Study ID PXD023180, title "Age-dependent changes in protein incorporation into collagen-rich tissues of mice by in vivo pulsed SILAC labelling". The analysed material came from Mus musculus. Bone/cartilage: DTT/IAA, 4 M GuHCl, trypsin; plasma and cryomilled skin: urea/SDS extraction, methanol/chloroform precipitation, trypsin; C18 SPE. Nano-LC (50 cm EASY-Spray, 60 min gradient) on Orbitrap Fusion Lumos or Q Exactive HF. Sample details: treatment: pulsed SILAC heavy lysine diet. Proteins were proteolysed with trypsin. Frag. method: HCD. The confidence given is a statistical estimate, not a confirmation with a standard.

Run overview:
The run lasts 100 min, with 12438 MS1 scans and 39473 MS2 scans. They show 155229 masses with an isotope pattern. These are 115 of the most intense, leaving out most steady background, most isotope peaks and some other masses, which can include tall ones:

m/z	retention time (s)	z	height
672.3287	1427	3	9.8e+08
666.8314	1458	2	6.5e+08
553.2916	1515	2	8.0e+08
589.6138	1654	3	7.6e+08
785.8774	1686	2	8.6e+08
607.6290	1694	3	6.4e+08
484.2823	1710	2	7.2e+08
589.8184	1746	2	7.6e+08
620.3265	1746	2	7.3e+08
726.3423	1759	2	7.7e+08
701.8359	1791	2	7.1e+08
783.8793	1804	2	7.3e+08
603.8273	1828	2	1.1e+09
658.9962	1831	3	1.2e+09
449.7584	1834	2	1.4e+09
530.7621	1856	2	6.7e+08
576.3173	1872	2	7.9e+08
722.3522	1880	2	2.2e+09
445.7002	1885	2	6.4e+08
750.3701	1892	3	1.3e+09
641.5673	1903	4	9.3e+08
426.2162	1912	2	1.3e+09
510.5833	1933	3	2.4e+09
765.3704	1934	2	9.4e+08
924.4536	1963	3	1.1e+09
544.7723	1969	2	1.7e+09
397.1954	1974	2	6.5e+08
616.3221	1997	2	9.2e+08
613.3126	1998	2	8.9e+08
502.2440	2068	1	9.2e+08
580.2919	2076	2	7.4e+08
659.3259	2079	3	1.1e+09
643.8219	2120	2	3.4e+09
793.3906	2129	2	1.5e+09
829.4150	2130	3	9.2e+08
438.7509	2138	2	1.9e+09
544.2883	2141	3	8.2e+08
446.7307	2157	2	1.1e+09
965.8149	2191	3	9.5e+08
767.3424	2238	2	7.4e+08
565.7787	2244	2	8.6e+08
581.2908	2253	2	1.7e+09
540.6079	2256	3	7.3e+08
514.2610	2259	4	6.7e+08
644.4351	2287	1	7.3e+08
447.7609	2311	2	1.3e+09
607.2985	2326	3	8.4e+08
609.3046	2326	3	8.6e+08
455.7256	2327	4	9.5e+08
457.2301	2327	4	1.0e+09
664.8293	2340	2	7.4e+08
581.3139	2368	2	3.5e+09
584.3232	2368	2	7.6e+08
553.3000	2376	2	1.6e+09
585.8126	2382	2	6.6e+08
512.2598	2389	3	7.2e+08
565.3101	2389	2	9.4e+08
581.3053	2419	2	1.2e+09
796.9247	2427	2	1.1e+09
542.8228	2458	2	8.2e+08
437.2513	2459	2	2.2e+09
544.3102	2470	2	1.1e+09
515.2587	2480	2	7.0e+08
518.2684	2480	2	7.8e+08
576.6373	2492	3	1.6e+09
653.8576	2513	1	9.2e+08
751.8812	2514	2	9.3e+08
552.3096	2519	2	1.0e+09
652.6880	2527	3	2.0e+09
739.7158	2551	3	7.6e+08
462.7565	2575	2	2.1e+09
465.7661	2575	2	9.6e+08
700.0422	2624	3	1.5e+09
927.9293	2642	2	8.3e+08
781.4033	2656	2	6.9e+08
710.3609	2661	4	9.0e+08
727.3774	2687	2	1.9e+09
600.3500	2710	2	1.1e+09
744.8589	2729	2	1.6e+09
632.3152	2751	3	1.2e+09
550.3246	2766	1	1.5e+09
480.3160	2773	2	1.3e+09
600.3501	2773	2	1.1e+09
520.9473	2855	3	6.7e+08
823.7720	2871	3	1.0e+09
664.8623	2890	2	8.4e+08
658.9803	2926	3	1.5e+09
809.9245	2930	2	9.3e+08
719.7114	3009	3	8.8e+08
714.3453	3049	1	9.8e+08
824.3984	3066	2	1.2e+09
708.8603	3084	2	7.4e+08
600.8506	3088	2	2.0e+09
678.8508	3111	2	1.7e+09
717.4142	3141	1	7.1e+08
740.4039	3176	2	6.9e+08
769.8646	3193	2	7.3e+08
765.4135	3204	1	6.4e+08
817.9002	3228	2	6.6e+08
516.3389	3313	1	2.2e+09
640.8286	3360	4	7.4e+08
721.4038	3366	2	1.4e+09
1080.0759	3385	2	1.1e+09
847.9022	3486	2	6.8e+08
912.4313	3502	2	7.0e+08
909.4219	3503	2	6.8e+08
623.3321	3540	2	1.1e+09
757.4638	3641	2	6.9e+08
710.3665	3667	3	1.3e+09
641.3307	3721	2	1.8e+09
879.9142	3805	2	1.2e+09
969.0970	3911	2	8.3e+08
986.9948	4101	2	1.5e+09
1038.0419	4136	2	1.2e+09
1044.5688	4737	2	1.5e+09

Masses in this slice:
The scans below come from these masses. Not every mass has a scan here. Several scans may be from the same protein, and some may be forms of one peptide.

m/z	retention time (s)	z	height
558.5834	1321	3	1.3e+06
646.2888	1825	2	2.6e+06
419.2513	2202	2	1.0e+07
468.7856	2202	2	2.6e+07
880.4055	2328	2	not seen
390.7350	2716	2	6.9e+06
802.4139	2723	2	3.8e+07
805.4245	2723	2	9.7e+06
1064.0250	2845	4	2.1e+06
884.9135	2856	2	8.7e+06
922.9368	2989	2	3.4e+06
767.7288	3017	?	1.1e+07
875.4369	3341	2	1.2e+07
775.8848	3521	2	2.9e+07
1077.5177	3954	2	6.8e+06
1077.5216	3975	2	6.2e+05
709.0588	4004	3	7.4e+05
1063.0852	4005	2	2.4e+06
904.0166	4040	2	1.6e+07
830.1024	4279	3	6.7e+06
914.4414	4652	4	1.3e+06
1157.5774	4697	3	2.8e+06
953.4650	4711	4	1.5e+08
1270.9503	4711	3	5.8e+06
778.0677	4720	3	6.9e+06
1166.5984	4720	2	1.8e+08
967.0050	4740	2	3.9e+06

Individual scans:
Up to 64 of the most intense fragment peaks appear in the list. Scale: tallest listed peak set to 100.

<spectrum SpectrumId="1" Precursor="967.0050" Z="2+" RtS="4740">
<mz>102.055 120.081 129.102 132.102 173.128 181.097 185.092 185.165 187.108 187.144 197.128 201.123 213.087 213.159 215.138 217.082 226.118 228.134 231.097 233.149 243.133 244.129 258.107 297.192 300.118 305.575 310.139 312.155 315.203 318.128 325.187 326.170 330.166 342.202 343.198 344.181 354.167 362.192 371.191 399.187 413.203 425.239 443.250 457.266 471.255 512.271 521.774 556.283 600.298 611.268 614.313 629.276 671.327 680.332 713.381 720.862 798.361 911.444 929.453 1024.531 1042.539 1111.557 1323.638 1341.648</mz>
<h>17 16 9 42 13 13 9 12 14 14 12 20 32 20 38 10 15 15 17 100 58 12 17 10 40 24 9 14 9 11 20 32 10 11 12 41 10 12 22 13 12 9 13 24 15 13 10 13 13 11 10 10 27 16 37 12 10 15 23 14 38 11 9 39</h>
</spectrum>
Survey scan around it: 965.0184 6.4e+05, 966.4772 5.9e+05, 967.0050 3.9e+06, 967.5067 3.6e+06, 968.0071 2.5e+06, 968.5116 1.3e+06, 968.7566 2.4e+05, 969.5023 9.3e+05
Sequence: VGSVQELSELSETVLETL [99%]
Source protein: Collagen alpha-3(VI) chain (Col6a3, E9PWQ3)
Peak identities:
m/z 132.102: y1
m/z 233.149: y2
m/z 362.192: y3
m/z 244.129: b3
m/z 343.198: b4
m/z 471.255: b5
m/z 600.298: b6
m/z 713.381: b7
m/z 929.453: b9
m/z 1042.539: b10
m/z 215.138: y2-H2O
m/z 344.181: y3-H2O
m/z 457.266: y4-H2O
m/z 226.118: b3-H2O
m/z 325.187: b4-H2O
m/z 911.444: b9-H2O
m/z 1024.531: b10-H2O
m/z 1111.557: b11-H2O
m/z 1341.648: b13-H2O
m/z 129.102: a2
m/z 315.203: a4
m/z 173.128: int. LS-CO
m/z 185.165: int. VL-CO
m/z 187.108: int. SV
m/z 201.123: int. LS
m/z 213.087: int. ET-H2O
m/z 213.159: int. VL
m/z 217.082: int. SE
m/z 228.134: int. VQ
m/z 231.097: int. ET
m/z 243.133: int. EL
m/z 258.107: int. QE
m/z 300.118: int. SET-H2O
m/z 312.155: int. ELS-H2O
m/z 318.128: int. SET
m/z 330.166: int. ELS
m/z 342.202: int. VLE
m/z 371.191: int. QEL
m/z 443.250: int. LSEL
m/z 102.055: E immonium

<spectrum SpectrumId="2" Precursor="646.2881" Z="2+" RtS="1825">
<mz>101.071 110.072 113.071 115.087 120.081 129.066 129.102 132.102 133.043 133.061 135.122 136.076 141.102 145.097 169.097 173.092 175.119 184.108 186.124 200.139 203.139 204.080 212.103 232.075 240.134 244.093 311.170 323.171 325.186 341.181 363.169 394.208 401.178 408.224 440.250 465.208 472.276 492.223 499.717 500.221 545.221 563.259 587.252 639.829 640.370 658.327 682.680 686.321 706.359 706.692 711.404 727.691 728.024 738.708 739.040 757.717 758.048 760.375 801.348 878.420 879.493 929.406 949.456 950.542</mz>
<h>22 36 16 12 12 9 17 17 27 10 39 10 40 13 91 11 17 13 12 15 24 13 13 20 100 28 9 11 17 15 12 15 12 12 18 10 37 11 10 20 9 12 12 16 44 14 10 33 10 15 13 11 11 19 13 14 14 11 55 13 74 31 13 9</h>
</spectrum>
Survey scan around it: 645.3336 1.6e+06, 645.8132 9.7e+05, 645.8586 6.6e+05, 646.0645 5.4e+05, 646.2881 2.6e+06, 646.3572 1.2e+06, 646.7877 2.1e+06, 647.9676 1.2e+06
Sequence: GNRGDSVDQC(+57.02)AL [99%]
Source protein: Collagen alpha-3(VI) chain (Col6a3, E9PWQ3)
Peak identities:
m/z 132.102: y1
m/z 203.139: y2
m/z 363.169: y3
m/z 500.221: b5
m/z 587.252: b6
m/z 686.321: b7
m/z 801.348: b8
m/z 401.178: b8++
m/z 929.406: b9
m/z 465.208: b9++
m/z 545.221: b10++
m/z 658.327: a7
m/z 101.071: Q immonium
m/z 133.043: C(cam) immonium

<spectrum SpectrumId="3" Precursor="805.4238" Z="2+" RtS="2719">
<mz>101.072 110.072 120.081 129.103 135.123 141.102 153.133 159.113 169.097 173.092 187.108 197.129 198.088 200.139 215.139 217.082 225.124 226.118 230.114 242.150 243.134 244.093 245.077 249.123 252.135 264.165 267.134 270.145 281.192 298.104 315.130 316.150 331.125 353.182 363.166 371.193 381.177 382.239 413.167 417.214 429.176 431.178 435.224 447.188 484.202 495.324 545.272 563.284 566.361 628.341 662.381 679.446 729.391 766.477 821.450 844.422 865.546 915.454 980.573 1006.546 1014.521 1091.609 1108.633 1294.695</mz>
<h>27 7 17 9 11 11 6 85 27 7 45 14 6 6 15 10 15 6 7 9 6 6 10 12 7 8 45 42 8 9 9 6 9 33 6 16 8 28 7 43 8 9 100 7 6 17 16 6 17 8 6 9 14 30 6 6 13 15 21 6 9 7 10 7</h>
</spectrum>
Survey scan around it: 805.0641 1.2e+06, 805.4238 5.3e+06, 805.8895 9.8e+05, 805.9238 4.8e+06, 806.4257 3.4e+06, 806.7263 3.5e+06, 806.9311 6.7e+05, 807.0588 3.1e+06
Sequence: SVEDAQDVSLALTQK(+6.02) [99%]
Source protein: Collagen alpha-3(VI) chain (Col6a3, E9PWQ3)
Peak identities:
m/z 153.133: y1
m/z 281.192: y2
m/z 382.239: y3
m/z 495.324: y4
m/z 566.361: y5
m/z 679.446: y6
m/z 766.477: y7
m/z 865.546: y8
m/z 980.573: y9
m/z 1108.633: y10
m/z 1294.695: y12
m/z 187.108: b2
m/z 316.150: b3
m/z 431.178: b4
m/z 135.123: y1-H2O
m/z 264.165: y2-NH3
m/z 1091.609: y10-NH3
m/z 169.097: b2-H2O
m/z 413.167: b4-H2O
m/z 484.202: b5-H2O
m/z 159.113: a2
m/z 315.130: int. DAQ
m/z 101.072: Q immonium

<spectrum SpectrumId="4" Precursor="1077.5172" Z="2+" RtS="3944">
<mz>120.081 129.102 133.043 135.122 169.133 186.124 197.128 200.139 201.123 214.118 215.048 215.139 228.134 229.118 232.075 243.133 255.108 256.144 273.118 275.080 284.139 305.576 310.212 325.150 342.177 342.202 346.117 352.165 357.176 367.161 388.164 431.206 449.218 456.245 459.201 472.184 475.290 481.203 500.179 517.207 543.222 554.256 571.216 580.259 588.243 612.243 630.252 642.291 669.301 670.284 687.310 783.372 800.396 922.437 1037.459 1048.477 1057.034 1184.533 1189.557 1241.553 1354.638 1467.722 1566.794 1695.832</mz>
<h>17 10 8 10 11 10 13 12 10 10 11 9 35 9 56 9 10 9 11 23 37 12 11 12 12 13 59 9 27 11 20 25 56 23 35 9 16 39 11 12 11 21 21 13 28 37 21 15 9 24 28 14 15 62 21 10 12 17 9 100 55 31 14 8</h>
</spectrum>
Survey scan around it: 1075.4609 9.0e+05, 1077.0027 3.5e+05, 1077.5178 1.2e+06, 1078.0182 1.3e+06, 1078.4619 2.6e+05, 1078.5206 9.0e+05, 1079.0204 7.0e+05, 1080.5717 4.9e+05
Sequence: AC(+57.02)NLEVILGFDGSRDQNVF [99%]
Source protein: Collagen alpha-3(VI) chain (Col6a3, E9PWQ3)
Peak identities:
m/z 922.437: y8
m/z 1037.459: y9
m/z 1184.533: y10
m/z 1241.553: y11
m/z 1354.638: y12
m/z 1467.722: y13
m/z 1566.794: y14
m/z 1695.832: y15
m/z 232.075: b2
m/z 346.117: b3
m/z 459.201: b4
m/z 588.243: b5
m/z 687.310: b6
m/z 800.396: b7
m/z 571.216: b5-NH3
m/z 669.301: b6-H2O
m/z 670.284: b6-NH3
m/z 783.372: b7-NH3
m/z 431.206: a4
m/z 186.124: int. NV-CO
m/z 200.139: int. NL-CO
m/z 201.123: int. EV-CO
m/z 214.118: int. NV
m/z 215.139: int. LE-CO
m/z 228.134: int. NL
m/z 229.118: int. EV
m/z 243.133: int. LE
m/z 275.080: int. C(+57.02)N
m/z 342.177: int. QNV
m/z 342.202: int. LEV
m/z 357.176: int. NLE
m/z 388.164: int. C(+57.02)NL
m/z 456.245: int. NLEV
m/z 517.207: int. C(+57.02)NLE
m/z 120.081: F immonium
m/z 133.043: C(cam) immonium

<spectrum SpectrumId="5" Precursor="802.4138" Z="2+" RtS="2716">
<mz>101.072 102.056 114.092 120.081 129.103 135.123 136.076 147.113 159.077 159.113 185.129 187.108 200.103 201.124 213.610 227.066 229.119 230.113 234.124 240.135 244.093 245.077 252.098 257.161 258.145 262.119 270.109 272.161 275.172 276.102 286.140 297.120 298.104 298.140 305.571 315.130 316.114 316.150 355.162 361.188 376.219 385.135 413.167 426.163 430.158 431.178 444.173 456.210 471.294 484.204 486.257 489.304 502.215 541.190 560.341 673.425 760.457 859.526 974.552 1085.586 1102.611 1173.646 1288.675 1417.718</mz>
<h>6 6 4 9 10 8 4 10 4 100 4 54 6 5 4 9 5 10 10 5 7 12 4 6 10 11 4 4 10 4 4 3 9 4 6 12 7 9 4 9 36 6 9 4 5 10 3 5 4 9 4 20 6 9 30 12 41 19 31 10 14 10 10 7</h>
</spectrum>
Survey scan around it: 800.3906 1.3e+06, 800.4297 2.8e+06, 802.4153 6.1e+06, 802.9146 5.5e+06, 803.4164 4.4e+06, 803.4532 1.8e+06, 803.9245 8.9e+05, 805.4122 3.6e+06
Compared with scan 3, the neutral mass is about 6.02 Da lighter. The peaks in common include that scan's b2, b3 and b4. Shifted by that mass: that scan's y1 to 147.113, y2 to 275.172, y3 to 376.219, y4 to 489.304, y5 to 560.341.
Sequence: SVEDAQDVSLALTQK [99%]
Source protein: Collagen alpha-3(VI) chain (Col6a3, E9PWQ3)
Peak identities:
m/z 147.113: y1
m/z 275.172: y2
m/z 376.219: y3
m/z 489.304: y4
m/z 560.341: y5
m/z 673.425: y6
m/z 760.457: y7
m/z 859.526: y8
m/z 974.552: y9
m/z 1102.611: y10
m/z 1173.646: y11
m/z 1288.675: y12
m/z 1417.718: y13
m/z 187.108: b2
m/z 316.150: b3
m/z 431.178: b4
m/z 502.215: b5
m/z 129.103: y1-H2O
m/z 257.161: y2-H2O
m/z 258.145: y2-NH3
m/z 471.294: y4-H2O
m/z 1085.586: y10-NH3
m/z 298.140: b3-H2O
m/z 413.167: b4-H2O
m/z 484.204: b5-H2O
m/z 159.113: a2
m/z 185.129: int. LA
m/z 200.103: int. AQ
m/z 201.124: int. SL
m/z 227.066: int. ED-H2O
m/z 229.119: int. VE
m/z 230.113: int. TQ
m/z 244.093: int. QD
m/z 245.077: int. ED
m/z 272.161: int. SLA
m/z 298.104: int. EDA-H2O
m/z 315.130: int. DAQ
m/z 316.114: int. EDA
m/z 430.158: int. DAQD
m/z 444.173: int. EDAQ
m/z 101.072: Q immonium
m/z 102.056: E immonium

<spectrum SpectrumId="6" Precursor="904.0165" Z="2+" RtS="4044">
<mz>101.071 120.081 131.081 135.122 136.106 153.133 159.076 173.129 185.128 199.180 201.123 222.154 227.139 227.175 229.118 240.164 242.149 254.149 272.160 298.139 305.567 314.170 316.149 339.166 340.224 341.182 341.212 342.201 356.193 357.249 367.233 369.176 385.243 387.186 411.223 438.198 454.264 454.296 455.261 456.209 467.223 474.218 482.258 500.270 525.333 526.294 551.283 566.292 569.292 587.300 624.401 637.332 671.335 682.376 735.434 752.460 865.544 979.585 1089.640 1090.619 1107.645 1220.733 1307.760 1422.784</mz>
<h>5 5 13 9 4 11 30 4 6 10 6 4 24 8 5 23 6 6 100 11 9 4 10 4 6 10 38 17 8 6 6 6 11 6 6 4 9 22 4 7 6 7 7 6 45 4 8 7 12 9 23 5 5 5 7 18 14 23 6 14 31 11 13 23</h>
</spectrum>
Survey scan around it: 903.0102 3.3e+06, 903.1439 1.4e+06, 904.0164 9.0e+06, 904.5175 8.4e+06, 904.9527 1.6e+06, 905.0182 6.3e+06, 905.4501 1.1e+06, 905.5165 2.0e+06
Sequence: SALLDSIQNLQVALTSK(+6.02) [99%]
Source protein: Collagen alpha-3(VI) chain (Col6a3, E9PWQ3)
Peak identities:
m/z 153.133: y1
m/z 240.164: y2
m/z 341.212: y3
m/z 454.296: y4
m/z 525.333: y5
m/z 624.401: y6
m/z 752.460: y7
m/z 865.544: y8
m/z 979.585: y9
m/z 1107.645: y10
m/z 1220.733: y11
m/z 1307.760: y12
m/z 1422.784: y13
m/z 159.076: b2
m/z 272.160: b3
m/z 385.243: b4
m/z 500.270: b5
m/z 587.300: b6
m/z 135.122: y1-H2O
m/z 136.106: y1-NH3
m/z 222.154: y2-H2O
m/z 735.434: y7-NH3
m/z 1089.640: y10-H2O
m/z 1090.619: y10-NH3
m/z 254.149: b3-H2O
m/z 367.233: b4-H2O
m/z 482.258: b5-H2O
m/z 569.292: b6-H2O
m/z 682.376: b7-H2O
m/z 131.081: a2
m/z 357.249: a4
m/z 173.129: int. SI-CO
m/z 185.128: int. AL
m/z 199.180: int. LL-CO
m/z 201.123: int. SI
m/z 227.175: int. LL
m/z 229.118: int. LD
m/z 242.149: int. IQ
m/z 298.139: int. LDS-H2O
m/z 316.149: int. LDS
m/z 342.201: int. LLD
m/z 356.193: int. IQN
m/z 455.261: int. NLQV
m/z 101.071: Q immonium

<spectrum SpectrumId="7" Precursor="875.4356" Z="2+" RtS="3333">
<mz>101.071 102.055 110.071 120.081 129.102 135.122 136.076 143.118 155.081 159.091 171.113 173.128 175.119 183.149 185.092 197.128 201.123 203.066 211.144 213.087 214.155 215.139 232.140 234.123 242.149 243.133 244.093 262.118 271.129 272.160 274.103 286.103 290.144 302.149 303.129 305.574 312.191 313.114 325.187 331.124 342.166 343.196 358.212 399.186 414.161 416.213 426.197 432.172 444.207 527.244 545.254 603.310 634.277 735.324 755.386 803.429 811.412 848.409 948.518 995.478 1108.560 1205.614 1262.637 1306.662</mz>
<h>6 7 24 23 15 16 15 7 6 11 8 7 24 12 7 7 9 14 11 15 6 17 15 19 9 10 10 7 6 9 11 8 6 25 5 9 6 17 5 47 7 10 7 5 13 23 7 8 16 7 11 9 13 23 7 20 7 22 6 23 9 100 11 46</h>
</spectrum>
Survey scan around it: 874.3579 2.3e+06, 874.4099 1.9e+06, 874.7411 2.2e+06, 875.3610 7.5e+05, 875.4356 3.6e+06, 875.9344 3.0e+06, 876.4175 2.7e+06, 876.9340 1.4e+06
Sequence: SDAGITPLFLTSQEDR [99%]
Source protein: Collagen alpha-3(VI) chain (Col6a3, E9PWQ3)
Peak identities:
m/z 175.119: y1
m/z 290.144: y2
m/z 634.277: y5
m/z 735.324: y6
m/z 848.409: y7
m/z 995.478: y8
m/z 1108.560: y9
m/z 1205.614: y10
m/z 603.310: y10++
m/z 1306.662: y11
m/z 203.066: b2
m/z 274.103: b3
m/z 331.124: b4
m/z 444.207: b5
m/z 545.254: b6
m/z 755.386: b8
m/z 313.114: b4-H2O
m/z 426.197: b5-H2O
m/z 527.244: b6-H2O
m/z 303.129: a4
m/z 416.213: a5
m/z 143.118: int. GI-CO
m/z 171.113: int. GI
m/z 183.149: int. PL-CO
m/z 197.128: int. IT-H2O
m/z 211.144: int. PL
m/z 215.139: int. IT
m/z 242.149: int. AGI
m/z 244.093: int. DAG
m/z 272.160: int. GIT
m/z 312.191: int. ITP
m/z 343.196: int. AGIT
m/z 358.212: int. PLF
m/z 101.071: Q immonium
m/z 102.055: E immonium
m/z 120.081: F immonium

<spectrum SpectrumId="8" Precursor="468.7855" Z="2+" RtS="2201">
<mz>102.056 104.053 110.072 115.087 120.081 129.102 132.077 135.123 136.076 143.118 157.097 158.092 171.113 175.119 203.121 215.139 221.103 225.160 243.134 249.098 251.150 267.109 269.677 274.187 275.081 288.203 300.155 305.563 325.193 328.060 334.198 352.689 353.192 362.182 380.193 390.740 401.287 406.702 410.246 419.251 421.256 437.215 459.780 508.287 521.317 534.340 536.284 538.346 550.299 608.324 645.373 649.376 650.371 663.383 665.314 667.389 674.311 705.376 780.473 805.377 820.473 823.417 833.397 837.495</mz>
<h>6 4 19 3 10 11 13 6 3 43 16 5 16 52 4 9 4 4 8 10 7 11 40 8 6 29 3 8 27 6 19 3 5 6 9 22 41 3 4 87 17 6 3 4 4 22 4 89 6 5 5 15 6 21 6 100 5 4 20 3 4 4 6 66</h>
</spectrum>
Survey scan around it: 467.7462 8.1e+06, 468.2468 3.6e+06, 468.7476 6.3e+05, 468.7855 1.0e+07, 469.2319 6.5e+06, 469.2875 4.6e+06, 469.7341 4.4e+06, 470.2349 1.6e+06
Sequence: VGIEHLLR [99%]
Source protein: Collagen alpha-3(VI) chain (Col6a3, E9PWQ3)
Peak identities:
m/z 175.119: y1
m/z 288.203: y2
m/z 401.287: y3
m/z 538.346: y4
m/z 269.677: y4++
m/z 667.389: y5
m/z 334.198: y5++
m/z 780.473: y6
m/z 390.740: y6++
m/z 837.495: y7
m/z 419.251: y7++
m/z 157.097: b2
m/z 536.284: b5
m/z 158.092: y1-NH3
m/z 521.317: y4-NH3
m/z 820.473: y7-NH3
m/z 410.246: y7-H2O++
m/z 129.102: a2
m/z 508.287: a5
m/z 459.780: precursor-H2O++
m/z 143.118: int. GI-CO
m/z 171.113: int. GI
m/z 215.139: int. IE-CO
m/z 243.134: int. IE
m/z 249.098: int. EH-H2O
m/z 251.150: int. HL
m/z 267.109: int. EH
m/z 300.155: int. GIE
m/z 362.182: int. IEH-H2O
m/z 380.193: int. IEH
m/z 437.215: int. GIEH
m/z 102.056: E immonium
m/z 110.072: H immonium

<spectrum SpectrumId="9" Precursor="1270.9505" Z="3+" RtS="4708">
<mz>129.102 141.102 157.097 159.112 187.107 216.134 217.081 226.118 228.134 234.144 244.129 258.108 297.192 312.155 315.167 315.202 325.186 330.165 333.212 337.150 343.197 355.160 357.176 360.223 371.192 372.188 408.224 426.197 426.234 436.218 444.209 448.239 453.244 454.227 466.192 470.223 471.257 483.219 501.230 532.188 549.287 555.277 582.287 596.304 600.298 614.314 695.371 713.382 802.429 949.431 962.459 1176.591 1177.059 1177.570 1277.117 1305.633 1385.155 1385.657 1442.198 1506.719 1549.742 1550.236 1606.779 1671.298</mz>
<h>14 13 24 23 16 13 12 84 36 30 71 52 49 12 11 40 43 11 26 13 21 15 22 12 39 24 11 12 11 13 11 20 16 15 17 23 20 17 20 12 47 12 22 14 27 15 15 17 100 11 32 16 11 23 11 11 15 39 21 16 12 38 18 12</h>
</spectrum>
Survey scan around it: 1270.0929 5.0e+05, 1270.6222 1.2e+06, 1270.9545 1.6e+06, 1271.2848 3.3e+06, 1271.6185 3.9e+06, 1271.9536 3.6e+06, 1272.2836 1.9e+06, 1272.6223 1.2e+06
Compared with scan 1, the neutral mass is about 1877.83 Da heavier. The peaks in common include that scan's b3, b4, b5, b6 and b7.
Sequence: VGSVQELSELSETVLETLHDAMHETLC(+57.02)PGVTDVSK [99%]
Source protein: Collagen alpha-3(VI) chain (Col6a3, E9PWQ3)
Peak identities:
m/z 234.144: y2
m/z 333.212: y3
m/z 448.239: y4
m/z 549.287: y5
m/z 802.429: y8
m/z 962.459: y9
m/z 1176.591: y11
m/z 1305.633: y12
m/z 1177.059: y21++
m/z 1277.117: y23++
m/z 1385.155: y25++
m/z 1549.742: y28++
m/z 157.097: b2
m/z 244.129: b3
m/z 343.197: b4
m/z 471.257: b5
m/z 600.298: b6
m/z 713.382: b7
m/z 315.202: y3-H2O
m/z 226.118: b3-H2O
m/z 325.186: b4-H2O
m/z 453.244: b5-H2O
m/z 454.227: b5-NH3
m/z 582.287: b6-H2O
m/z 695.371: b7-H2O
m/z 129.102: a2
m/z 216.134: a3
m/z 159.112: int. SV-CO
m/z 187.107: int. SV
m/z 217.081: int. SE
m/z 228.134: int. VQ
m/z 258.108: int. QE
m/z 312.155: int. ELS-H2O
m/z 315.167: int. SVQ
m/z 330.165: int. ELS
m/z 357.176: int. VQE
m/z 371.192: int. QEL
m/z 372.188: int. GSVQ
m/z 444.209: int. SVQE
m/z 470.223: int. PGVTD
m/z 1177.570: y21++ isotope
m/z 1385.657: y25++ isotope
m/z 1550.236: y28++ isotope

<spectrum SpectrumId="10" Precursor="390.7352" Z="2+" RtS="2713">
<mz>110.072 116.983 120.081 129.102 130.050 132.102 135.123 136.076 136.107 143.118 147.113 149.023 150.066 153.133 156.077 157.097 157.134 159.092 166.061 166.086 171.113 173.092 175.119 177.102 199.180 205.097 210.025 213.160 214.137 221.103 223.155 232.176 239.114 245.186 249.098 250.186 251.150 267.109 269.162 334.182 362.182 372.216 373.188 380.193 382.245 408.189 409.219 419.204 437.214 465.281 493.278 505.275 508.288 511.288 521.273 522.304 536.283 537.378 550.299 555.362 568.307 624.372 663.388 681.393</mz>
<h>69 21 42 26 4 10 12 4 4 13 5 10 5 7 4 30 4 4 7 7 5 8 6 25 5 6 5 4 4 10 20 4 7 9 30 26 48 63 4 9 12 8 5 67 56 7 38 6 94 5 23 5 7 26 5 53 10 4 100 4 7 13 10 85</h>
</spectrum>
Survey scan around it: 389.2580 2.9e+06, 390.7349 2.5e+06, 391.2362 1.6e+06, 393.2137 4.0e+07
Compared with scan 8, the neutral mass is about 156.10 Da lighter. Recurring here: that scan's b2 and b5. Moved by the same mass: that scan's y2 to 132.102 (y1 here), y3 to 245.186 (y2 here), y4 to 382.245 (y3 here), y5 to 511.288 (y4 here), y6 to 624.372 (y5 here).
Sequence: VGIEHLL [99%]
Source protein: Collagen alpha-3(VI) chain (Col6a3, E9PWQ3)
Peak identities:
m/z 132.102: y1
m/z 245.186: y2
m/z 382.245: y3
m/z 511.288: y4
m/z 624.372: y5
m/z 681.393: y6
m/z 157.097: b2
m/z 536.283: b5
m/z 493.278: y4-H2O
m/z 663.388: y6-H2O
m/z 129.102: a2
m/z 508.288: a5
m/z 362.182: int. IEH-H2O
m/z 380.193: int. IEH
m/z 437.214: int. GIEH
m/z 110.072: H immonium

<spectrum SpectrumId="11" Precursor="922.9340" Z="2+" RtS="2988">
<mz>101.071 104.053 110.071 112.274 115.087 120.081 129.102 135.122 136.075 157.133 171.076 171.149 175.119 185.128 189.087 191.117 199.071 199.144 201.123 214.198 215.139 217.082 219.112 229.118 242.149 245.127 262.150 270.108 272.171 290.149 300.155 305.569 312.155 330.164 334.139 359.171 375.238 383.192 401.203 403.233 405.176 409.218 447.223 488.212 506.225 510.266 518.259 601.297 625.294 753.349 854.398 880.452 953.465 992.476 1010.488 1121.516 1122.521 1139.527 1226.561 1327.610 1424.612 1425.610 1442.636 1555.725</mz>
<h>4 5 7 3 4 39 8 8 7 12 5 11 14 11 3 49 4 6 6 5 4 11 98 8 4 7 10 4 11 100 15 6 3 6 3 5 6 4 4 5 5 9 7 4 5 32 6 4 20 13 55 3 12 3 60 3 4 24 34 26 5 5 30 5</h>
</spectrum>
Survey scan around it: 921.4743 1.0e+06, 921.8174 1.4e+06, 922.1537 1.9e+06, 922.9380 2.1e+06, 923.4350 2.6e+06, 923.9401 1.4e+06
Sequence: AFALDTSEGVTQDTFSR [99%]
Source protein: Collagen alpha-3(VI) chain (Col6a3, E9PWQ3)
Peak identities:
m/z 175.119: y1
m/z 262.150: y2
m/z 409.218: y3
m/z 510.266: y4
m/z 625.294: y5
m/z 753.349: y6
m/z 854.398: y7
m/z 953.465: y8
m/z 1010.488: y9
m/z 1139.527: y10
m/z 1226.561: y11
m/z 1327.610: y12
m/z 1442.636: y13
m/z 1555.725: y14
m/z 219.112: b2
m/z 290.149: b3
m/z 403.233: b4
m/z 518.259: b5
m/z 245.127: y2-NH3
m/z 992.476: y9-H2O
m/z 1121.516: y10-H2O
m/z 1425.610: y13-NH3
m/z 601.297: b6-H2O
m/z 191.117: a2
m/z 375.238: a4
m/z 157.133: int. AL-CO
m/z 171.076: int. TS-H2O
m/z 185.128: int. AL
m/z 189.087: int. TS
m/z 199.071: int. DT-H2O
m/z 201.123: int. VT
m/z 217.082: int. DT
m/z 229.118: int. LD
m/z 300.155: int. ALD
m/z 312.155: int. LDT-H2O
m/z 330.164: int. LDT
m/z 401.203: int. ALDT
m/z 447.223: int. FALD
m/z 101.071: Q immonium
m/z 120.081: F immonium
m/z 1122.521: y10-H2O isotope

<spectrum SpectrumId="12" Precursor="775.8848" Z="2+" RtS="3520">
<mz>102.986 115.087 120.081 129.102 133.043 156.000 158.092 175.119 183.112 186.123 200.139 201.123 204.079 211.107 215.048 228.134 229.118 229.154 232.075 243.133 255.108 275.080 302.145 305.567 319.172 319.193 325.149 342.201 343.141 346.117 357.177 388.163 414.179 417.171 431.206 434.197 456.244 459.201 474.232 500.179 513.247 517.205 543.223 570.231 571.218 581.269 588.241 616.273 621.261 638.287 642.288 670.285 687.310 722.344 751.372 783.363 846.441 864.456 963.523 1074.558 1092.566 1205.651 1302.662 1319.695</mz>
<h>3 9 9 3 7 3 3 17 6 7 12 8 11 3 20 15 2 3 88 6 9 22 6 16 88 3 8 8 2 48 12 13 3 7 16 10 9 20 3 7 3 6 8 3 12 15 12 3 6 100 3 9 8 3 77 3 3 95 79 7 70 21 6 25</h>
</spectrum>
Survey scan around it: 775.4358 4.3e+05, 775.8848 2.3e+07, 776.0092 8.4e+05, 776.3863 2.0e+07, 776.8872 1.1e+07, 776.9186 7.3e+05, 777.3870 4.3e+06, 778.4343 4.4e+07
Relative to scan 4, the neutral mass is about 603.26 Da lighter. The peaks in common include scan 4's b2, b3, b4, b5 and b6. Shifted by that mass: scan 4's y8 to 319.172 (y3 here), y9 to 434.197 (y4 here), y10 to 581.269 (y5 here), y11 to 638.287 (y6 here), y12 to 751.372 (y7 here).
Sequence: AC(+57.02)NLEVILGFDGSR [99%]
Source protein: Collagen alpha-3(VI) chain (Col6a3, E9PWQ3)
Peak identities:
m/z 175.119: y1
m/z 319.172: y3
m/z 434.197: y4
m/z 581.269: y5
m/z 638.287: y6
m/z 751.372: y7
m/z 864.456: y8
m/z 963.523: y9
m/z 1092.566: y10
m/z 1205.651: y11
m/z 1319.695: y12
m/z 232.075: b2
m/z 346.117: b3
m/z 459.201: b4
m/z 588.241: b5
m/z 687.310: b6
m/z 158.092: y1-NH3
m/z 302.145: y3-NH3
m/z 417.171: y4-NH3
m/z 621.261: y6-NH3
m/z 846.441: y8-H2O
m/z 1074.558: y10-H2O
m/z 1302.662: y12-NH3
m/z 570.231: b5-H2O
m/z 571.218: b5-NH3
m/z 670.285: b6-NH3
m/z 783.363: b7-NH3
m/z 204.079: a2
m/z 431.206: a4
m/z 200.139: int. NL-CO
m/z 201.123: int. EV-CO
m/z 211.107: int. EV-H2O
m/z 228.134: int. NL
m/z 229.118: int. EV
m/z 243.133: int. LE
m/z 275.080: int. C(+57.02)N
m/z 342.201: int. LEV
m/z 357.177: int. NLE
m/z 388.163: int. C(+57.02)NL
m/z 456.244: int. NLEV
m/z 517.205: int. C(+57.02)NLE
m/z 120.081: F immonium
m/z 133.043: C(cam) immonium

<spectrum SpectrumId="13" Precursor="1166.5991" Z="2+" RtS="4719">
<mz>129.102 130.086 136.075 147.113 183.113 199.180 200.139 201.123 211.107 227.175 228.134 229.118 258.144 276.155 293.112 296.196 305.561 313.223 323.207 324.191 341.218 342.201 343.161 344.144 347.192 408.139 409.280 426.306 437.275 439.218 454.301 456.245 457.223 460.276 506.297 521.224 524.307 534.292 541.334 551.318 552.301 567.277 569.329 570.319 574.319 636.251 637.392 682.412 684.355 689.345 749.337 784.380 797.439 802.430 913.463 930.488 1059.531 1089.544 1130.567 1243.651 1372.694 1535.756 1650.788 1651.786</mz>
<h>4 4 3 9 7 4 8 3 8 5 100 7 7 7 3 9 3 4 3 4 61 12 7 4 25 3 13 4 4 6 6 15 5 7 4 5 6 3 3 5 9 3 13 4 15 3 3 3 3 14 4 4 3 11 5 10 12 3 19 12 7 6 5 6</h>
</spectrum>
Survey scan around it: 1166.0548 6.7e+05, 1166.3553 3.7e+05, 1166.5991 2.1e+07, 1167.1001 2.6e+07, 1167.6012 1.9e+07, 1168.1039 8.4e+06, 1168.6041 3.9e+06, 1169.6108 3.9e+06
Sequence: LNLLDLDYELAEQLDNIAEK [99%]
Source protein: Collagen alpha-3(VI) chain (Col6a3, E9PWQ3)
Peak identities:
m/z 147.113: y1
m/z 276.155: y2
m/z 347.192: y3
m/z 460.276: y4
m/z 574.319: y5
m/z 689.345: y6
m/z 802.430: y7
m/z 930.488: y8
m/z 1059.531: y9
m/z 1130.567: y10
m/z 1243.651: y11
m/z 1372.694: y12
m/z 1535.756: y13
m/z 1650.788: y14
m/z 228.134: b2
m/z 341.218: b3
m/z 454.301: b4
m/z 569.329: b5
m/z 682.412: b6
m/z 797.439: b7
m/z 1089.544: b9
m/z 129.102: y1-H2O
m/z 130.086: y1-NH3
m/z 258.144: y2-H2O
m/z 913.463: y8-NH3
m/z 211.107: b2-NH3
m/z 323.207: b3-H2O
m/z 324.191: b3-NH3
m/z 437.275: b4-NH3
m/z 551.318: b5-H2O
m/z 552.301: b5-NH3
m/z 200.139: a2
m/z 313.223: a3
m/z 426.306: a4
m/z 541.334: a5
m/z 199.180: int. LL-CO
m/z 201.123: int. LD-CO
m/z 227.175: int. LL
m/z 229.118: int. LD
m/z 293.112: int. YE
m/z 342.201: int. LLD
m/z 343.161: int. LDN
m/z 344.144: int. DLD
m/z 408.139: int. DYE
m/z 456.245: int. NLLD
m/z 521.224: int. LDYE
m/z 136.075: Y immonium
m/z 1651.786: y14 isotope

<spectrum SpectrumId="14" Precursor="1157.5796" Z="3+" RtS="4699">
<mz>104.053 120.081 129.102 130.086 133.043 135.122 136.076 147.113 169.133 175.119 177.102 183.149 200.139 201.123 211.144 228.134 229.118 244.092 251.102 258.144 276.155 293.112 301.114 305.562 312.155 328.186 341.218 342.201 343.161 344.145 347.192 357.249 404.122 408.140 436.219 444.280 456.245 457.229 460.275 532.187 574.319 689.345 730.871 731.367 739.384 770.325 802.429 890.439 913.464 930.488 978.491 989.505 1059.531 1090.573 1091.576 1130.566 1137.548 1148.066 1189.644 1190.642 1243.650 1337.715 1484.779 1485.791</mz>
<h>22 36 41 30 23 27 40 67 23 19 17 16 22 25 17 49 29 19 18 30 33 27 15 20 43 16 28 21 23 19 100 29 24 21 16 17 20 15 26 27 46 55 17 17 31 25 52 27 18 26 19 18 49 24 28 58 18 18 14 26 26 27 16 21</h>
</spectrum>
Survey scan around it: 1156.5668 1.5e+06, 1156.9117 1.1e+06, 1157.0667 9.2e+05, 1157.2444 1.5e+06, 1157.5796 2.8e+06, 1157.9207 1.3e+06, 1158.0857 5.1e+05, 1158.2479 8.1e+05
Sequence: GFMYDRPLRLN(+0.98)LLDLDYELAEQLDNIAEK via the M+2 peak [90%]
Source protein: Collagen alpha-3(VI) chain (Col6a3, E9PWQ3)
Peak identities:
m/z 147.113: y1
m/z 276.155: y2
m/z 347.192: y3
m/z 460.275: y4
m/z 574.319: y5
m/z 689.345: y6
m/z 802.429: y7
m/z 930.488: y8
m/z 1059.531: y9
m/z 1130.566: y10
m/z 1243.650: y11
m/z 770.325: b6
m/z 739.384: b12++
m/z 129.102: y1-H2O
m/z 130.086: y1-NH3
m/z 258.144: y2-H2O
m/z 913.464: y8-NH3
m/z 730.871: b12-NH3++
m/z 177.102: a2
m/z 183.149: int. PL-CO
m/z 200.139: int. NI-CO
m/z 201.123: int. LN(+0.98)-CO
m/z 211.144: int. PL
m/z 228.134: int. NI
m/z 229.118: int. LN(+0.98)
m/z 293.112: int. YE
m/z 342.201: int. LN(+0.98)L
m/z 343.161: int. LDN
m/z 344.145: int. DLD
m/z 408.140: int. DYE
m/z 456.245: int. LDNI
m/z 457.229: int. N(+0.98)LLD
m/z 104.053: M immonium
m/z 120.081: F immonium
m/z 136.076: Y immonium
m/z 731.367: b12-NH3++ isotope

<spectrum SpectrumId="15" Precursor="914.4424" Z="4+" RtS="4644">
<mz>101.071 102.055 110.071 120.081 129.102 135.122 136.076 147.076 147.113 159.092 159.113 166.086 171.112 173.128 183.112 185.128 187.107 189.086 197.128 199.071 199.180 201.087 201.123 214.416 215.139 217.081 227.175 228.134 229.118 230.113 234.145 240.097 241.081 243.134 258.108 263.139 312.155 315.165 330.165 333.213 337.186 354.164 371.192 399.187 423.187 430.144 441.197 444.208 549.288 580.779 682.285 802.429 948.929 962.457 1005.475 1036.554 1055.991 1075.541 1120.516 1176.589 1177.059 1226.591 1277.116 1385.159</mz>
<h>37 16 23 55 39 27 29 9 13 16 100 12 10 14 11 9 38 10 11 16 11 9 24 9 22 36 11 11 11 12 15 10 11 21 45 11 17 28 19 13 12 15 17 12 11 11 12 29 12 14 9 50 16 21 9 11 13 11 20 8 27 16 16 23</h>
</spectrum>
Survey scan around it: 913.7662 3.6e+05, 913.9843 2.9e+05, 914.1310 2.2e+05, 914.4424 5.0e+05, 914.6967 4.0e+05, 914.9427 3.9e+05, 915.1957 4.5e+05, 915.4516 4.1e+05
Against scan 9, this peptide measures about 156.09 Da lighter. Recurring here: scan 9's y3, y5, y8, y9, y11, y21++, y23++ and y25++. Moved by the same mass: scan 9's b4 to 187.107 (b2 here), b5 to 315.165 (b3 here), b6 to 444.208 (b4 here).
Sequence: SVQELSELSETVLETLHDAMHETLC(+57.02)PGVTDVSK [99%]
Source protein: Collagen alpha-3(VI) chain (Col6a3, E9PWQ3)
Peak identities:
m/z 147.113: y1
m/z 234.145: y2
m/z 333.213: y3
m/z 549.288: y5
m/z 802.429: y8
m/z 962.457: y9
m/z 1075.541: y10
m/z 1176.589: y11
m/z 948.929: y17++
m/z 1005.475: y18++
m/z 1055.991: y19++
m/z 1120.516: y20++
m/z 1177.059: y21++
m/z 1226.591: y22++
m/z 1277.116: y23++
m/z 1385.159: y25++
m/z 187.107: b2
m/z 315.165: b3
m/z 444.208: b4
m/z 129.102: y1-H2O
m/z 159.113: a2
m/z 173.128: int. LS-CO
m/z 183.112: int. LS-H2O
m/z 189.086: int. SE-CO
m/z 197.128: int. TL-H2O
m/z 199.071: int. SE-H2O
m/z 201.123: int. LS
m/z 215.139: int. TL
m/z 217.081: int. SE
m/z 228.134: int. VQ
m/z 230.113: int. QE-CO
m/z 240.097: int. QE-H2O
m/z 243.134: int. EL
m/z 258.108: int. QE
m/z 312.155: int. ELS-H2O
m/z 330.165: int. ELS
m/z 371.192: int. QEL
m/z 101.071: Q immonium
m/z 102.055: E immonium
m/z 110.071: H immonium

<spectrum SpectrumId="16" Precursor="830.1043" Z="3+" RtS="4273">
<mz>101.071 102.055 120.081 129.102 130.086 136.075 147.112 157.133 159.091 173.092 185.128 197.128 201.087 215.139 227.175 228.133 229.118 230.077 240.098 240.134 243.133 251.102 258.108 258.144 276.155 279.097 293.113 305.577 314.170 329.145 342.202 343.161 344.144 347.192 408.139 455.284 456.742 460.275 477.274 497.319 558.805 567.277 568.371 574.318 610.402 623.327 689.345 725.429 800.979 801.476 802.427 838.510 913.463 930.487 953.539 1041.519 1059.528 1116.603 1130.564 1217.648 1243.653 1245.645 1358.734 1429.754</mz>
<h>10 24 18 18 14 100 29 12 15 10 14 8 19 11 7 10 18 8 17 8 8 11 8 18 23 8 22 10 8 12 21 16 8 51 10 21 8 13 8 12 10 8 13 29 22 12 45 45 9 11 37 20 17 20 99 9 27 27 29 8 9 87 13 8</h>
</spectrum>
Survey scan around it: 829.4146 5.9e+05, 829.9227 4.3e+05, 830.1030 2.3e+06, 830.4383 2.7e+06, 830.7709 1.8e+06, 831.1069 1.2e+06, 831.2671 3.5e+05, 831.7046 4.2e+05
Relative to scan 13, the neutral mass is about 156.11 Da heavier. The peaks in common include scan 13's y4, y5, y6, y7, y8, y9, y10 and y11. Shifted by that mass: that scan's b3 to 497.319 (b4 here), b4 to 610.402 (b5 here), b5 to 725.429 (b6 here), b6 to 838.510 (b7 here), b7 to 953.539 (b8 here).
Sequence: RLNLLDLDYELAEQLDNIAEK [99%]
Source protein: Collagen alpha-3(VI) chain (Col6a3, E9PWQ3)
Peak identities:
m/z 147.112: y1
m/z 276.155: y2
m/z 347.192: y3
m/z 460.275: y4
m/z 574.318: y5
m/z 689.345: y6
m/z 802.427: y7
m/z 930.487: y8
m/z 1059.528: y9
m/z 1130.564: y10
m/z 1243.653: y11
m/z 497.319: b4
m/z 610.402: b5
m/z 725.429: b6
m/z 838.510: b7
m/z 953.539: b8
m/z 477.274: b8++
m/z 1116.603: b9
m/z 558.805: b9++
m/z 1245.645: b10
m/z 623.327: b10++
m/z 1358.734: b11
m/z 1429.754: b12
m/z 129.102: y1-H2O
m/z 130.086: y1-NH3
m/z 258.144: y2-H2O
m/z 913.463: y8-NH3
m/z 456.742: y8-H2O++
m/z 1041.519: y9-H2O
m/z 1217.648: a10
m/z 157.133: int. LA-CO
m/z 173.092: int. AE-CO
m/z 185.128: int. LA
m/z 201.087: int. AE
m/z 215.139: int. EL-CO
m/z 227.175: int. LL
m/z 228.133: int. LN
m/z 229.118: int. LD
m/z 230.077: int. DN
m/z 240.098: int. EQ-H2O
m/z 243.133: int. EL
m/z 251.102: int. DY-CO
m/z 258.108: int. EQ
m/z 279.097: int. DY
m/z 293.113: int. YE
m/z 314.170: int. ELA
m/z 329.145: int. AEQ
m/z 342.202: int. LLD
m/z 343.161: int. LDN
m/z 344.144: int. DLD
m/z 408.139: int. DYE
m/z 455.284: int. LLDL
m/z 101.071: Q immonium
m/z 102.055: E immonium
m/z 136.075: Y immonium

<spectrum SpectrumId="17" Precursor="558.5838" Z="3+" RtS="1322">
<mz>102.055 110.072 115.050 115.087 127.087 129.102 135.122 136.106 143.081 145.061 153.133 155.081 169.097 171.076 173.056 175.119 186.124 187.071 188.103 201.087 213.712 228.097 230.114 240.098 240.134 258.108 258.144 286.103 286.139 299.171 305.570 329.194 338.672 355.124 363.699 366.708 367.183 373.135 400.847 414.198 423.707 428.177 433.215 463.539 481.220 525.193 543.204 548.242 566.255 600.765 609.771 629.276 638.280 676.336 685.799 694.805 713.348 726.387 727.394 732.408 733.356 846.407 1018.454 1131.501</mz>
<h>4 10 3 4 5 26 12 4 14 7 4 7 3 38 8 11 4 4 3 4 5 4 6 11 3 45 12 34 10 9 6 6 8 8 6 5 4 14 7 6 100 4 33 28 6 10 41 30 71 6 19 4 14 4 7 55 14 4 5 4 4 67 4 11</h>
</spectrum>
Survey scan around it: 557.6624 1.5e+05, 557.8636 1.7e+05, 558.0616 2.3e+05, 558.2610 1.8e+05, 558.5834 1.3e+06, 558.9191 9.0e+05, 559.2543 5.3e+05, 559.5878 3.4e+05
Sequence: DGIP(+15.99)GSP(+15.99)GDP(+15.99)GKDGGSGR [75%]
Source protein: Collagen alpha-3(VI) chain (Col6a3, E9PWQ3), if the peptide is right
Peak identities:
m/z 175.119: y1
m/z 433.215: y5
m/z 548.242: y6
m/z 676.336: y7
m/z 338.672: y7++
m/z 733.356: y8
m/z 367.183: y8++
m/z 846.407: y9
m/z 423.707: y9++
m/z 481.220: y10++
m/z 1018.454: y11
m/z 1131.501: y12
m/z 566.255: y12++
m/z 609.771: y13++
m/z 638.280: y14++
m/z 694.805: y15++
m/z 463.539: y15+++
m/z 173.056: b2
m/z 286.139: b3
m/z 600.765: y13-H2O++
m/z 629.276: y14-H2O++
m/z 685.799: y15-H2O++
m/z 145.061: a2
m/z 258.144: a3
m/z 115.050: int. GG
m/z 143.081: int. P(+15.99)G-CO
m/z 171.076: int. P(+15.99)G
m/z 186.124: int. GK
m/z 201.087: int. SP(+15.99)
m/z 240.098: int. P(+15.99)GS-H2O
m/z 258.108: int. P(+15.99)GS
m/z 286.103: int. P(+15.99)GD
m/z 299.171: int. P(+15.99)GK
m/z 373.135: int. SP(+15.99)GD
m/z 414.198: int. DP(+15.99)GK
m/z 428.177: int. P(+15.99)GSP(+15.99)G
m/z 543.204: int. P(+15.99)GSP(+15.99)GD

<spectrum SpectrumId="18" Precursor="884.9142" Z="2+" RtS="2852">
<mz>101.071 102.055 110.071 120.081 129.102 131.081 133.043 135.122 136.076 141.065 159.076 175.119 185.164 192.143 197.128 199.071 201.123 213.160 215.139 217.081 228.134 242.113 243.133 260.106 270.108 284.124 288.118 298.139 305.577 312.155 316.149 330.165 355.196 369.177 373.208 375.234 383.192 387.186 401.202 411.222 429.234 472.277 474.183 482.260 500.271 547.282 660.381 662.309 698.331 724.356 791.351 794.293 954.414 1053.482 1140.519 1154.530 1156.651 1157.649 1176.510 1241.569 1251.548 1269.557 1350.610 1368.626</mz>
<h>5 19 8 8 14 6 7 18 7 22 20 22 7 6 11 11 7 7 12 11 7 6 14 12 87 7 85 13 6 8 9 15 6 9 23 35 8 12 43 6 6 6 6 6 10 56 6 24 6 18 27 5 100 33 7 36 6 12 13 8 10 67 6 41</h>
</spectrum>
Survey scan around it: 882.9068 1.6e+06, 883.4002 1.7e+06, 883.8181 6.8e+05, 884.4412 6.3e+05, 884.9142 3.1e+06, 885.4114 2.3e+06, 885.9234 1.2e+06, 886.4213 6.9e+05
Sequence: ASEIVDTVYEDGDSIR [99%]
Source protein: Collagen alpha-3(VI) chain (Col6a3, E9PWQ3)
Peak identities:
m/z 175.119: y1
m/z 375.234: y3
m/z 547.282: y5
m/z 662.309: y6
m/z 791.351: y7
m/z 954.414: y8
m/z 1053.482: y9
m/z 1154.530: y10
m/z 1269.557: y11
m/z 1368.626: y12
m/z 159.076: b2
m/z 288.118: b3
m/z 401.202: b4
m/z 500.271: b5
m/z 1251.548: y11-H2O
m/z 1350.610: y12-H2O
m/z 141.065: b2-H2O
m/z 270.108: b3-H2O
m/z 383.192: b4-H2O
m/z 482.260: b5-H2O
m/z 698.331: b7-H2O
m/z 131.081: a2
m/z 373.208: a4
m/z 472.277: a5
m/z 185.164: int. IV-CO
m/z 199.071: int. SE-H2O
m/z 201.123: int. TV
m/z 213.160: int. IV
m/z 215.139: int. EI-CO
m/z 217.081: int. SE
m/z 243.133: int. EI
m/z 298.139: int. VDT-H2O
m/z 312.155: int. SEI-H2O
m/z 316.149: int. VDT
m/z 330.165: int. SEI
m/z 429.234: int. SEIV
m/z 102.055: E immonium
m/z 136.076: Y immonium

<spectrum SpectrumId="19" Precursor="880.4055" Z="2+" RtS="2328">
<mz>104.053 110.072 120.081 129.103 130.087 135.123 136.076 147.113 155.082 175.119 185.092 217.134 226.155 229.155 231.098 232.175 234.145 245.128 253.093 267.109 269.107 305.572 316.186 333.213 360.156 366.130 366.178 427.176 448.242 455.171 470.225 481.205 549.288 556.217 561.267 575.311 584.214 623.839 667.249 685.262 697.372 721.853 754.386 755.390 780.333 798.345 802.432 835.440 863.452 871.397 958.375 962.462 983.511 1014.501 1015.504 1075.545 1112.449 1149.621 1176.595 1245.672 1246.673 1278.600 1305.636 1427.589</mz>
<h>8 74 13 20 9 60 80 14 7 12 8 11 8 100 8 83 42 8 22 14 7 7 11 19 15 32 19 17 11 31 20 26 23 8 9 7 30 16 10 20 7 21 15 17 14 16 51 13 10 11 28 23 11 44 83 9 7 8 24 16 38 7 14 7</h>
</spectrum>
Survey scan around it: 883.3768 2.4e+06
Against scan 15, the neutral mass is about 1894.94 Da lighter. Shared peaks include scan 15's y1, y2, y3, y5, y8, y9, y10 and y11.
Sequence: DAMHETLC(+57.02)PGVTDVSK [99%]
Source protein: Collagen alpha-3(VI) chain (Col6a3, E9PWQ3)
Peak identities:
m/z 147.113: y1
m/z 234.145: y2
m/z 333.213: y3
m/z 448.242: y4
m/z 549.288: y5
m/z 802.432: y8
m/z 962.462: y9
m/z 1075.545: y10
m/z 1176.595: y11
m/z 1305.636: y12
m/z 721.853: y13++
m/z 455.171: b4
m/z 584.214: b5
m/z 685.262: b6
m/z 798.345: b7
m/z 958.375: b8
m/z 1112.449: b10
m/z 1427.589: b13
m/z 129.103: y1-H2O
m/z 130.087: y1-NH3
m/z 316.186: y3-NH3
m/z 667.249: b6-H2O
m/z 780.333: b7-H2O
m/z 427.176: a4
m/z 556.217: a5
m/z 871.397: precursor-H2O++
m/z 470.225: int. PGVTD
m/z 104.053: M immonium
m/z 110.072: H immonium

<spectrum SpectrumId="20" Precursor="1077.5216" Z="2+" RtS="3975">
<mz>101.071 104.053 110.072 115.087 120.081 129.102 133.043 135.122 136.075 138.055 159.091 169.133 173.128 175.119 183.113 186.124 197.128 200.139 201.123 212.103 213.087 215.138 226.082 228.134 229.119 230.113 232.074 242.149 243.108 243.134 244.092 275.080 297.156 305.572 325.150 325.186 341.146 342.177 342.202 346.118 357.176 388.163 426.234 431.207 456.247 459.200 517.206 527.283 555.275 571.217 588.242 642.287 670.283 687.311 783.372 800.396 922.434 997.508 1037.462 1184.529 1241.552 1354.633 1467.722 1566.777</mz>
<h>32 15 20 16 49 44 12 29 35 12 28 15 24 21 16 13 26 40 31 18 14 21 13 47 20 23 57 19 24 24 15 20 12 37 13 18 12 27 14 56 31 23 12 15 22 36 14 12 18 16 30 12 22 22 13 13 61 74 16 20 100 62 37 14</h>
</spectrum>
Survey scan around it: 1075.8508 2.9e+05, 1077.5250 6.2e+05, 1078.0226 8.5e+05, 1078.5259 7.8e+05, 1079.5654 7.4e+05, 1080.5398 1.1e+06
Same precursor as scan 4. Recurring here: that scan's b7, y8, y9, y10, y11, y12, y13 and y14.
Sequence: AC(+57.02)NLEVILGFDGSRDQNVF [99%]
Source protein: Collagen alpha-3(VI) chain (Col6a3, E9PWQ3)
Peak identities:
m/z 922.434: y8
m/z 1037.462: y9
m/z 1184.529: y10
m/z 1241.552: y11
m/z 1354.633: y12
m/z 1467.722: y13
m/z 1566.777: y14
m/z 232.074: b2
m/z 346.118: b3
m/z 459.200: b4
m/z 588.242: b5
m/z 687.311: b6
m/z 800.396: b7
m/z 571.217: b5-NH3
m/z 670.283: b6-NH3
m/z 783.372: b7-NH3
m/z 431.207: a4
m/z 342.177: int. QNV
m/z 342.202: int. LEV
m/z 357.176: int. NLE
m/z 388.163: int. C(+57.02)NL
m/z 456.247: int. NLEV
m/z 517.206: int. C(+57.02)NLE
m/z 101.071: Q immonium
m/z 120.081: F immonium
m/z 133.043: C(cam) immonium

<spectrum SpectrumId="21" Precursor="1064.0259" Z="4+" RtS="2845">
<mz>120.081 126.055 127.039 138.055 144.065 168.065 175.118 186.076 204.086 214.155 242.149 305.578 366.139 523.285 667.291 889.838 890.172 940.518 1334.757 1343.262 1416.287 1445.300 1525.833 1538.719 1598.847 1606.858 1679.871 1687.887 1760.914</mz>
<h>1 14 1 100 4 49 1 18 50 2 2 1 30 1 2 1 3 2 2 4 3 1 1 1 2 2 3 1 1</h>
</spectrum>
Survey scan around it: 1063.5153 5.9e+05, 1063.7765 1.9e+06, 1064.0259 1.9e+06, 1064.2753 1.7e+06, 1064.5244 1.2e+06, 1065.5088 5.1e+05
Sequence: unknown

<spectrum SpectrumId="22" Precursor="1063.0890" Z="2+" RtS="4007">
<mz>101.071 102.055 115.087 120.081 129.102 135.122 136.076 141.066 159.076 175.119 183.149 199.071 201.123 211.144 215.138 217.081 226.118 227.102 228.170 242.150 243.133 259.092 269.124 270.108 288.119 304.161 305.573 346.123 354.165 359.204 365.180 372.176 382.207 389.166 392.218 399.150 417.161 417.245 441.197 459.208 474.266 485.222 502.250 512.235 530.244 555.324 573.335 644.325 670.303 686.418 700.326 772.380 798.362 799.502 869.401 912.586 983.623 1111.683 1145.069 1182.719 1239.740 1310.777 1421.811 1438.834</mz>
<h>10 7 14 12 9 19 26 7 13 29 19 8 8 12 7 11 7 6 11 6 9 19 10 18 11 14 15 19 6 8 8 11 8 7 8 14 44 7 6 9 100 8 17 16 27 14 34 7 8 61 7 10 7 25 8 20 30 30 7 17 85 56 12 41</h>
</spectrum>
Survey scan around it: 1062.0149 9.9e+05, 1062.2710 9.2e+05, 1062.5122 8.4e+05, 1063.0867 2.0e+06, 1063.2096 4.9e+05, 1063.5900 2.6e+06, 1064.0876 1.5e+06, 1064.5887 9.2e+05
Sequence: ASEELR(+0.98)QAGAQALILVGLER [90%]
Source protein: Collagen alpha-3(VI) chain (Col6a3, E9PWQ3)
Peak identities:
m/z 175.119: y1
m/z 304.161: y2
m/z 417.245: y3
m/z 474.266: y4
m/z 573.335: y5
m/z 686.418: y6
m/z 799.502: y7
m/z 912.586: y8
m/z 983.623: y9
m/z 1111.683: y10
m/z 1182.719: y11
m/z 1239.740: y12
m/z 1310.777: y13
m/z 1438.834: y14
m/z 159.076: b2
m/z 288.119: b3
m/z 417.161: b4
m/z 530.244: b5
m/z 555.324: y5-H2O
m/z 1421.811: y14-NH3
m/z 141.066: b2-H2O
m/z 270.108: b3-H2O
m/z 399.150: b4-H2O
m/z 512.235: b5-H2O
m/z 670.303: b6-NH3
m/z 798.362: b7-NH3
m/z 869.401: b8-NH3
m/z 389.166: a4
m/z 502.250: a5
m/z 199.071: int. SE-H2O
m/z 215.138: int. EL-CO
m/z 217.081: int. SE
m/z 243.133: int. EL
m/z 259.092: int. EE
m/z 346.123: int. SEE
m/z 354.165: int. EEL-H2O
m/z 372.176: int. EEL
m/z 459.208: int. SEEL
m/z 101.071: Q immonium
m/z 102.055: E immonium

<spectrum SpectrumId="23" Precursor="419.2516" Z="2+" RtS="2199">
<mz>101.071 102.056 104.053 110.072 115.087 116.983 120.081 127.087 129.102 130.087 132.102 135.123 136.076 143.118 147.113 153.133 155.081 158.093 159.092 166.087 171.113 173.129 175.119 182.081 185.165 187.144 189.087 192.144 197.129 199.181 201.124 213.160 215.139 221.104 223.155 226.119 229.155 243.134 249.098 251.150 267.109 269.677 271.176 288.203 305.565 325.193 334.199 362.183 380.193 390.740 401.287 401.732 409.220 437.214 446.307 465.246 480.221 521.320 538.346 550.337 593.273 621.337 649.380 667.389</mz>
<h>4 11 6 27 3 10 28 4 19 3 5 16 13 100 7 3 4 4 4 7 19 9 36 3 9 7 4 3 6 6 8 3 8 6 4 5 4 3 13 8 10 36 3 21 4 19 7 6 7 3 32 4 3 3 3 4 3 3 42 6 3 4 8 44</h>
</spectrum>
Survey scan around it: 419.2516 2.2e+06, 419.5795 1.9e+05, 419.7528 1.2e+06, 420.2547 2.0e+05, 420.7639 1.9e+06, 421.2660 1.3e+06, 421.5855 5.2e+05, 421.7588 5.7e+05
Against scan 8, the neutral mass is about 99.07 Da lighter. The two peak together, so the shorter may have broken off the longer in the ion source. The peaks in common include scan 8's y1, y2, y3, y4, y4++, y5, y5++ and y6++. Moved by the same mass: that scan's b5 to 437.214 (b4 here).
Sequence: GIEHLLR [99%]
Source protein: Collagen alpha-3(VI) chain (Col6a3, E9PWQ3)
Peak identities:
m/z 175.119: y1
m/z 288.203: y2
m/z 401.287: y3
m/z 538.346: y4
m/z 269.677: y4++
m/z 667.389: y5
m/z 334.199: y5++
m/z 390.740: y6++
m/z 171.113: b2
m/z 437.214: b4
m/z 158.093: y1-NH3
m/z 271.176: y2-NH3
m/z 521.320: y4-NH3
m/z 649.380: y5-H2O
m/z 325.193: y5-H2O++
m/z 143.118: a2
m/z 409.220: a4
m/z 215.139: int. IE-CO
m/z 223.155: int. HL-CO
m/z 243.134: int. IE
m/z 249.098: int. EH-H2O
m/z 251.150: int. HL
m/z 267.109: int. EH
m/z 362.183: int. IEH-H2O
m/z 380.193: int. IEH
m/z 102.056: E immonium
m/z 110.072: H immonium

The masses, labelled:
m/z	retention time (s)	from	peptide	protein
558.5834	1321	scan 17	DGIP(+15.99)GSP(+15.99)GDP(+15.99)GKDGGSGR (uncertain)	Col6a3, if the peptide is right
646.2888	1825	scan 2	GNRGDSVDQC(+57.02)AL	Col6a3
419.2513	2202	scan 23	GIEHLLR	Col6a3
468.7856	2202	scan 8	VGIEHLLR	Col6a3
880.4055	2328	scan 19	DAMHETLC(+57.02)PGVTDVSK	Col6a3
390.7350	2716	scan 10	VGIEHLL	Col6a3
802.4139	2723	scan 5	SVEDAQDVSLALTQK	Col6a3
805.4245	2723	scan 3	SVEDAQDVSLALTQK(+6.02)	Col6a3
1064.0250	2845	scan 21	unknown	-
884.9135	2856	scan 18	ASEIVDTVYEDGDSIR	Col6a3
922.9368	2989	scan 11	AFALDTSEGVTQDTFSR	Col6a3
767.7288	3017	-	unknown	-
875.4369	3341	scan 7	SDAGITPLFLTSQEDR	Col6a3
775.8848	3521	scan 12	AC(+57.02)NLEVILGFDGSR	Col6a3
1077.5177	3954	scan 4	AC(+57.02)NLEVILGFDGSRDQNVF	Col6a3
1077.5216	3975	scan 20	AC(+57.02)NLEVILGFDGSRDQNVF	Col6a3
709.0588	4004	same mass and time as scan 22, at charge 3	ASEELR(+0.98)QAGAQALILVGLER	Col6a3
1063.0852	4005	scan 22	ASEELR(+0.98)QAGAQALILVGLER	Col6a3
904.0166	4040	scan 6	SALLDSIQNLQVALTSK(+6.02)	Col6a3
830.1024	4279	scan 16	RLNLLDLDYELAEQLDNIAEK	Col6a3
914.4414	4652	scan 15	SVQELSELSETVLETLHDAMHETLC(+57.02)PGVTDVSK	Col6a3
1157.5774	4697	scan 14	GFMYDRPLRLN(+0.98)LLDLDYELAEQLDNIAEK via the M+2 peak	Col6a3
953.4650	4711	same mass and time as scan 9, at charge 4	VGSVQELSELSETVLETLHDAMHETLC(+57.02)PGVTDVSK	Col6a3
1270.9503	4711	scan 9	VGSVQELSELSETVLETLHDAMHETLC(+57.02)PGVTDVSK	Col6a3
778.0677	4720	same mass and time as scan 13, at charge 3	LNLLDLDYELAEQLDNIAEK	Col6a3
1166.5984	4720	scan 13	LNLLDLDYELAEQLDNIAEK	Col6a3
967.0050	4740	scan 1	VGSVQELSELSETVLETL	Col6a3

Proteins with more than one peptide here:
- Scans 1, 2, 3, 4, 5, 6, 7, 8, 9, 10, 11, 12, 13, 14, 15, 16, 18, 19, 20, 22 and 23: 19 peptides of Collagen alpha-3(VI) chain (Col6a3, E9PWQ3). These scans cover residues 1659-1674, 1718-1725, 1752-1766, 1796-1849, 1962-1981, 1996-2024, 2365-2376, 2401-2417, 2464-2480 and 2531-2546 of its 3284 residues. Scan 17 may belong here too.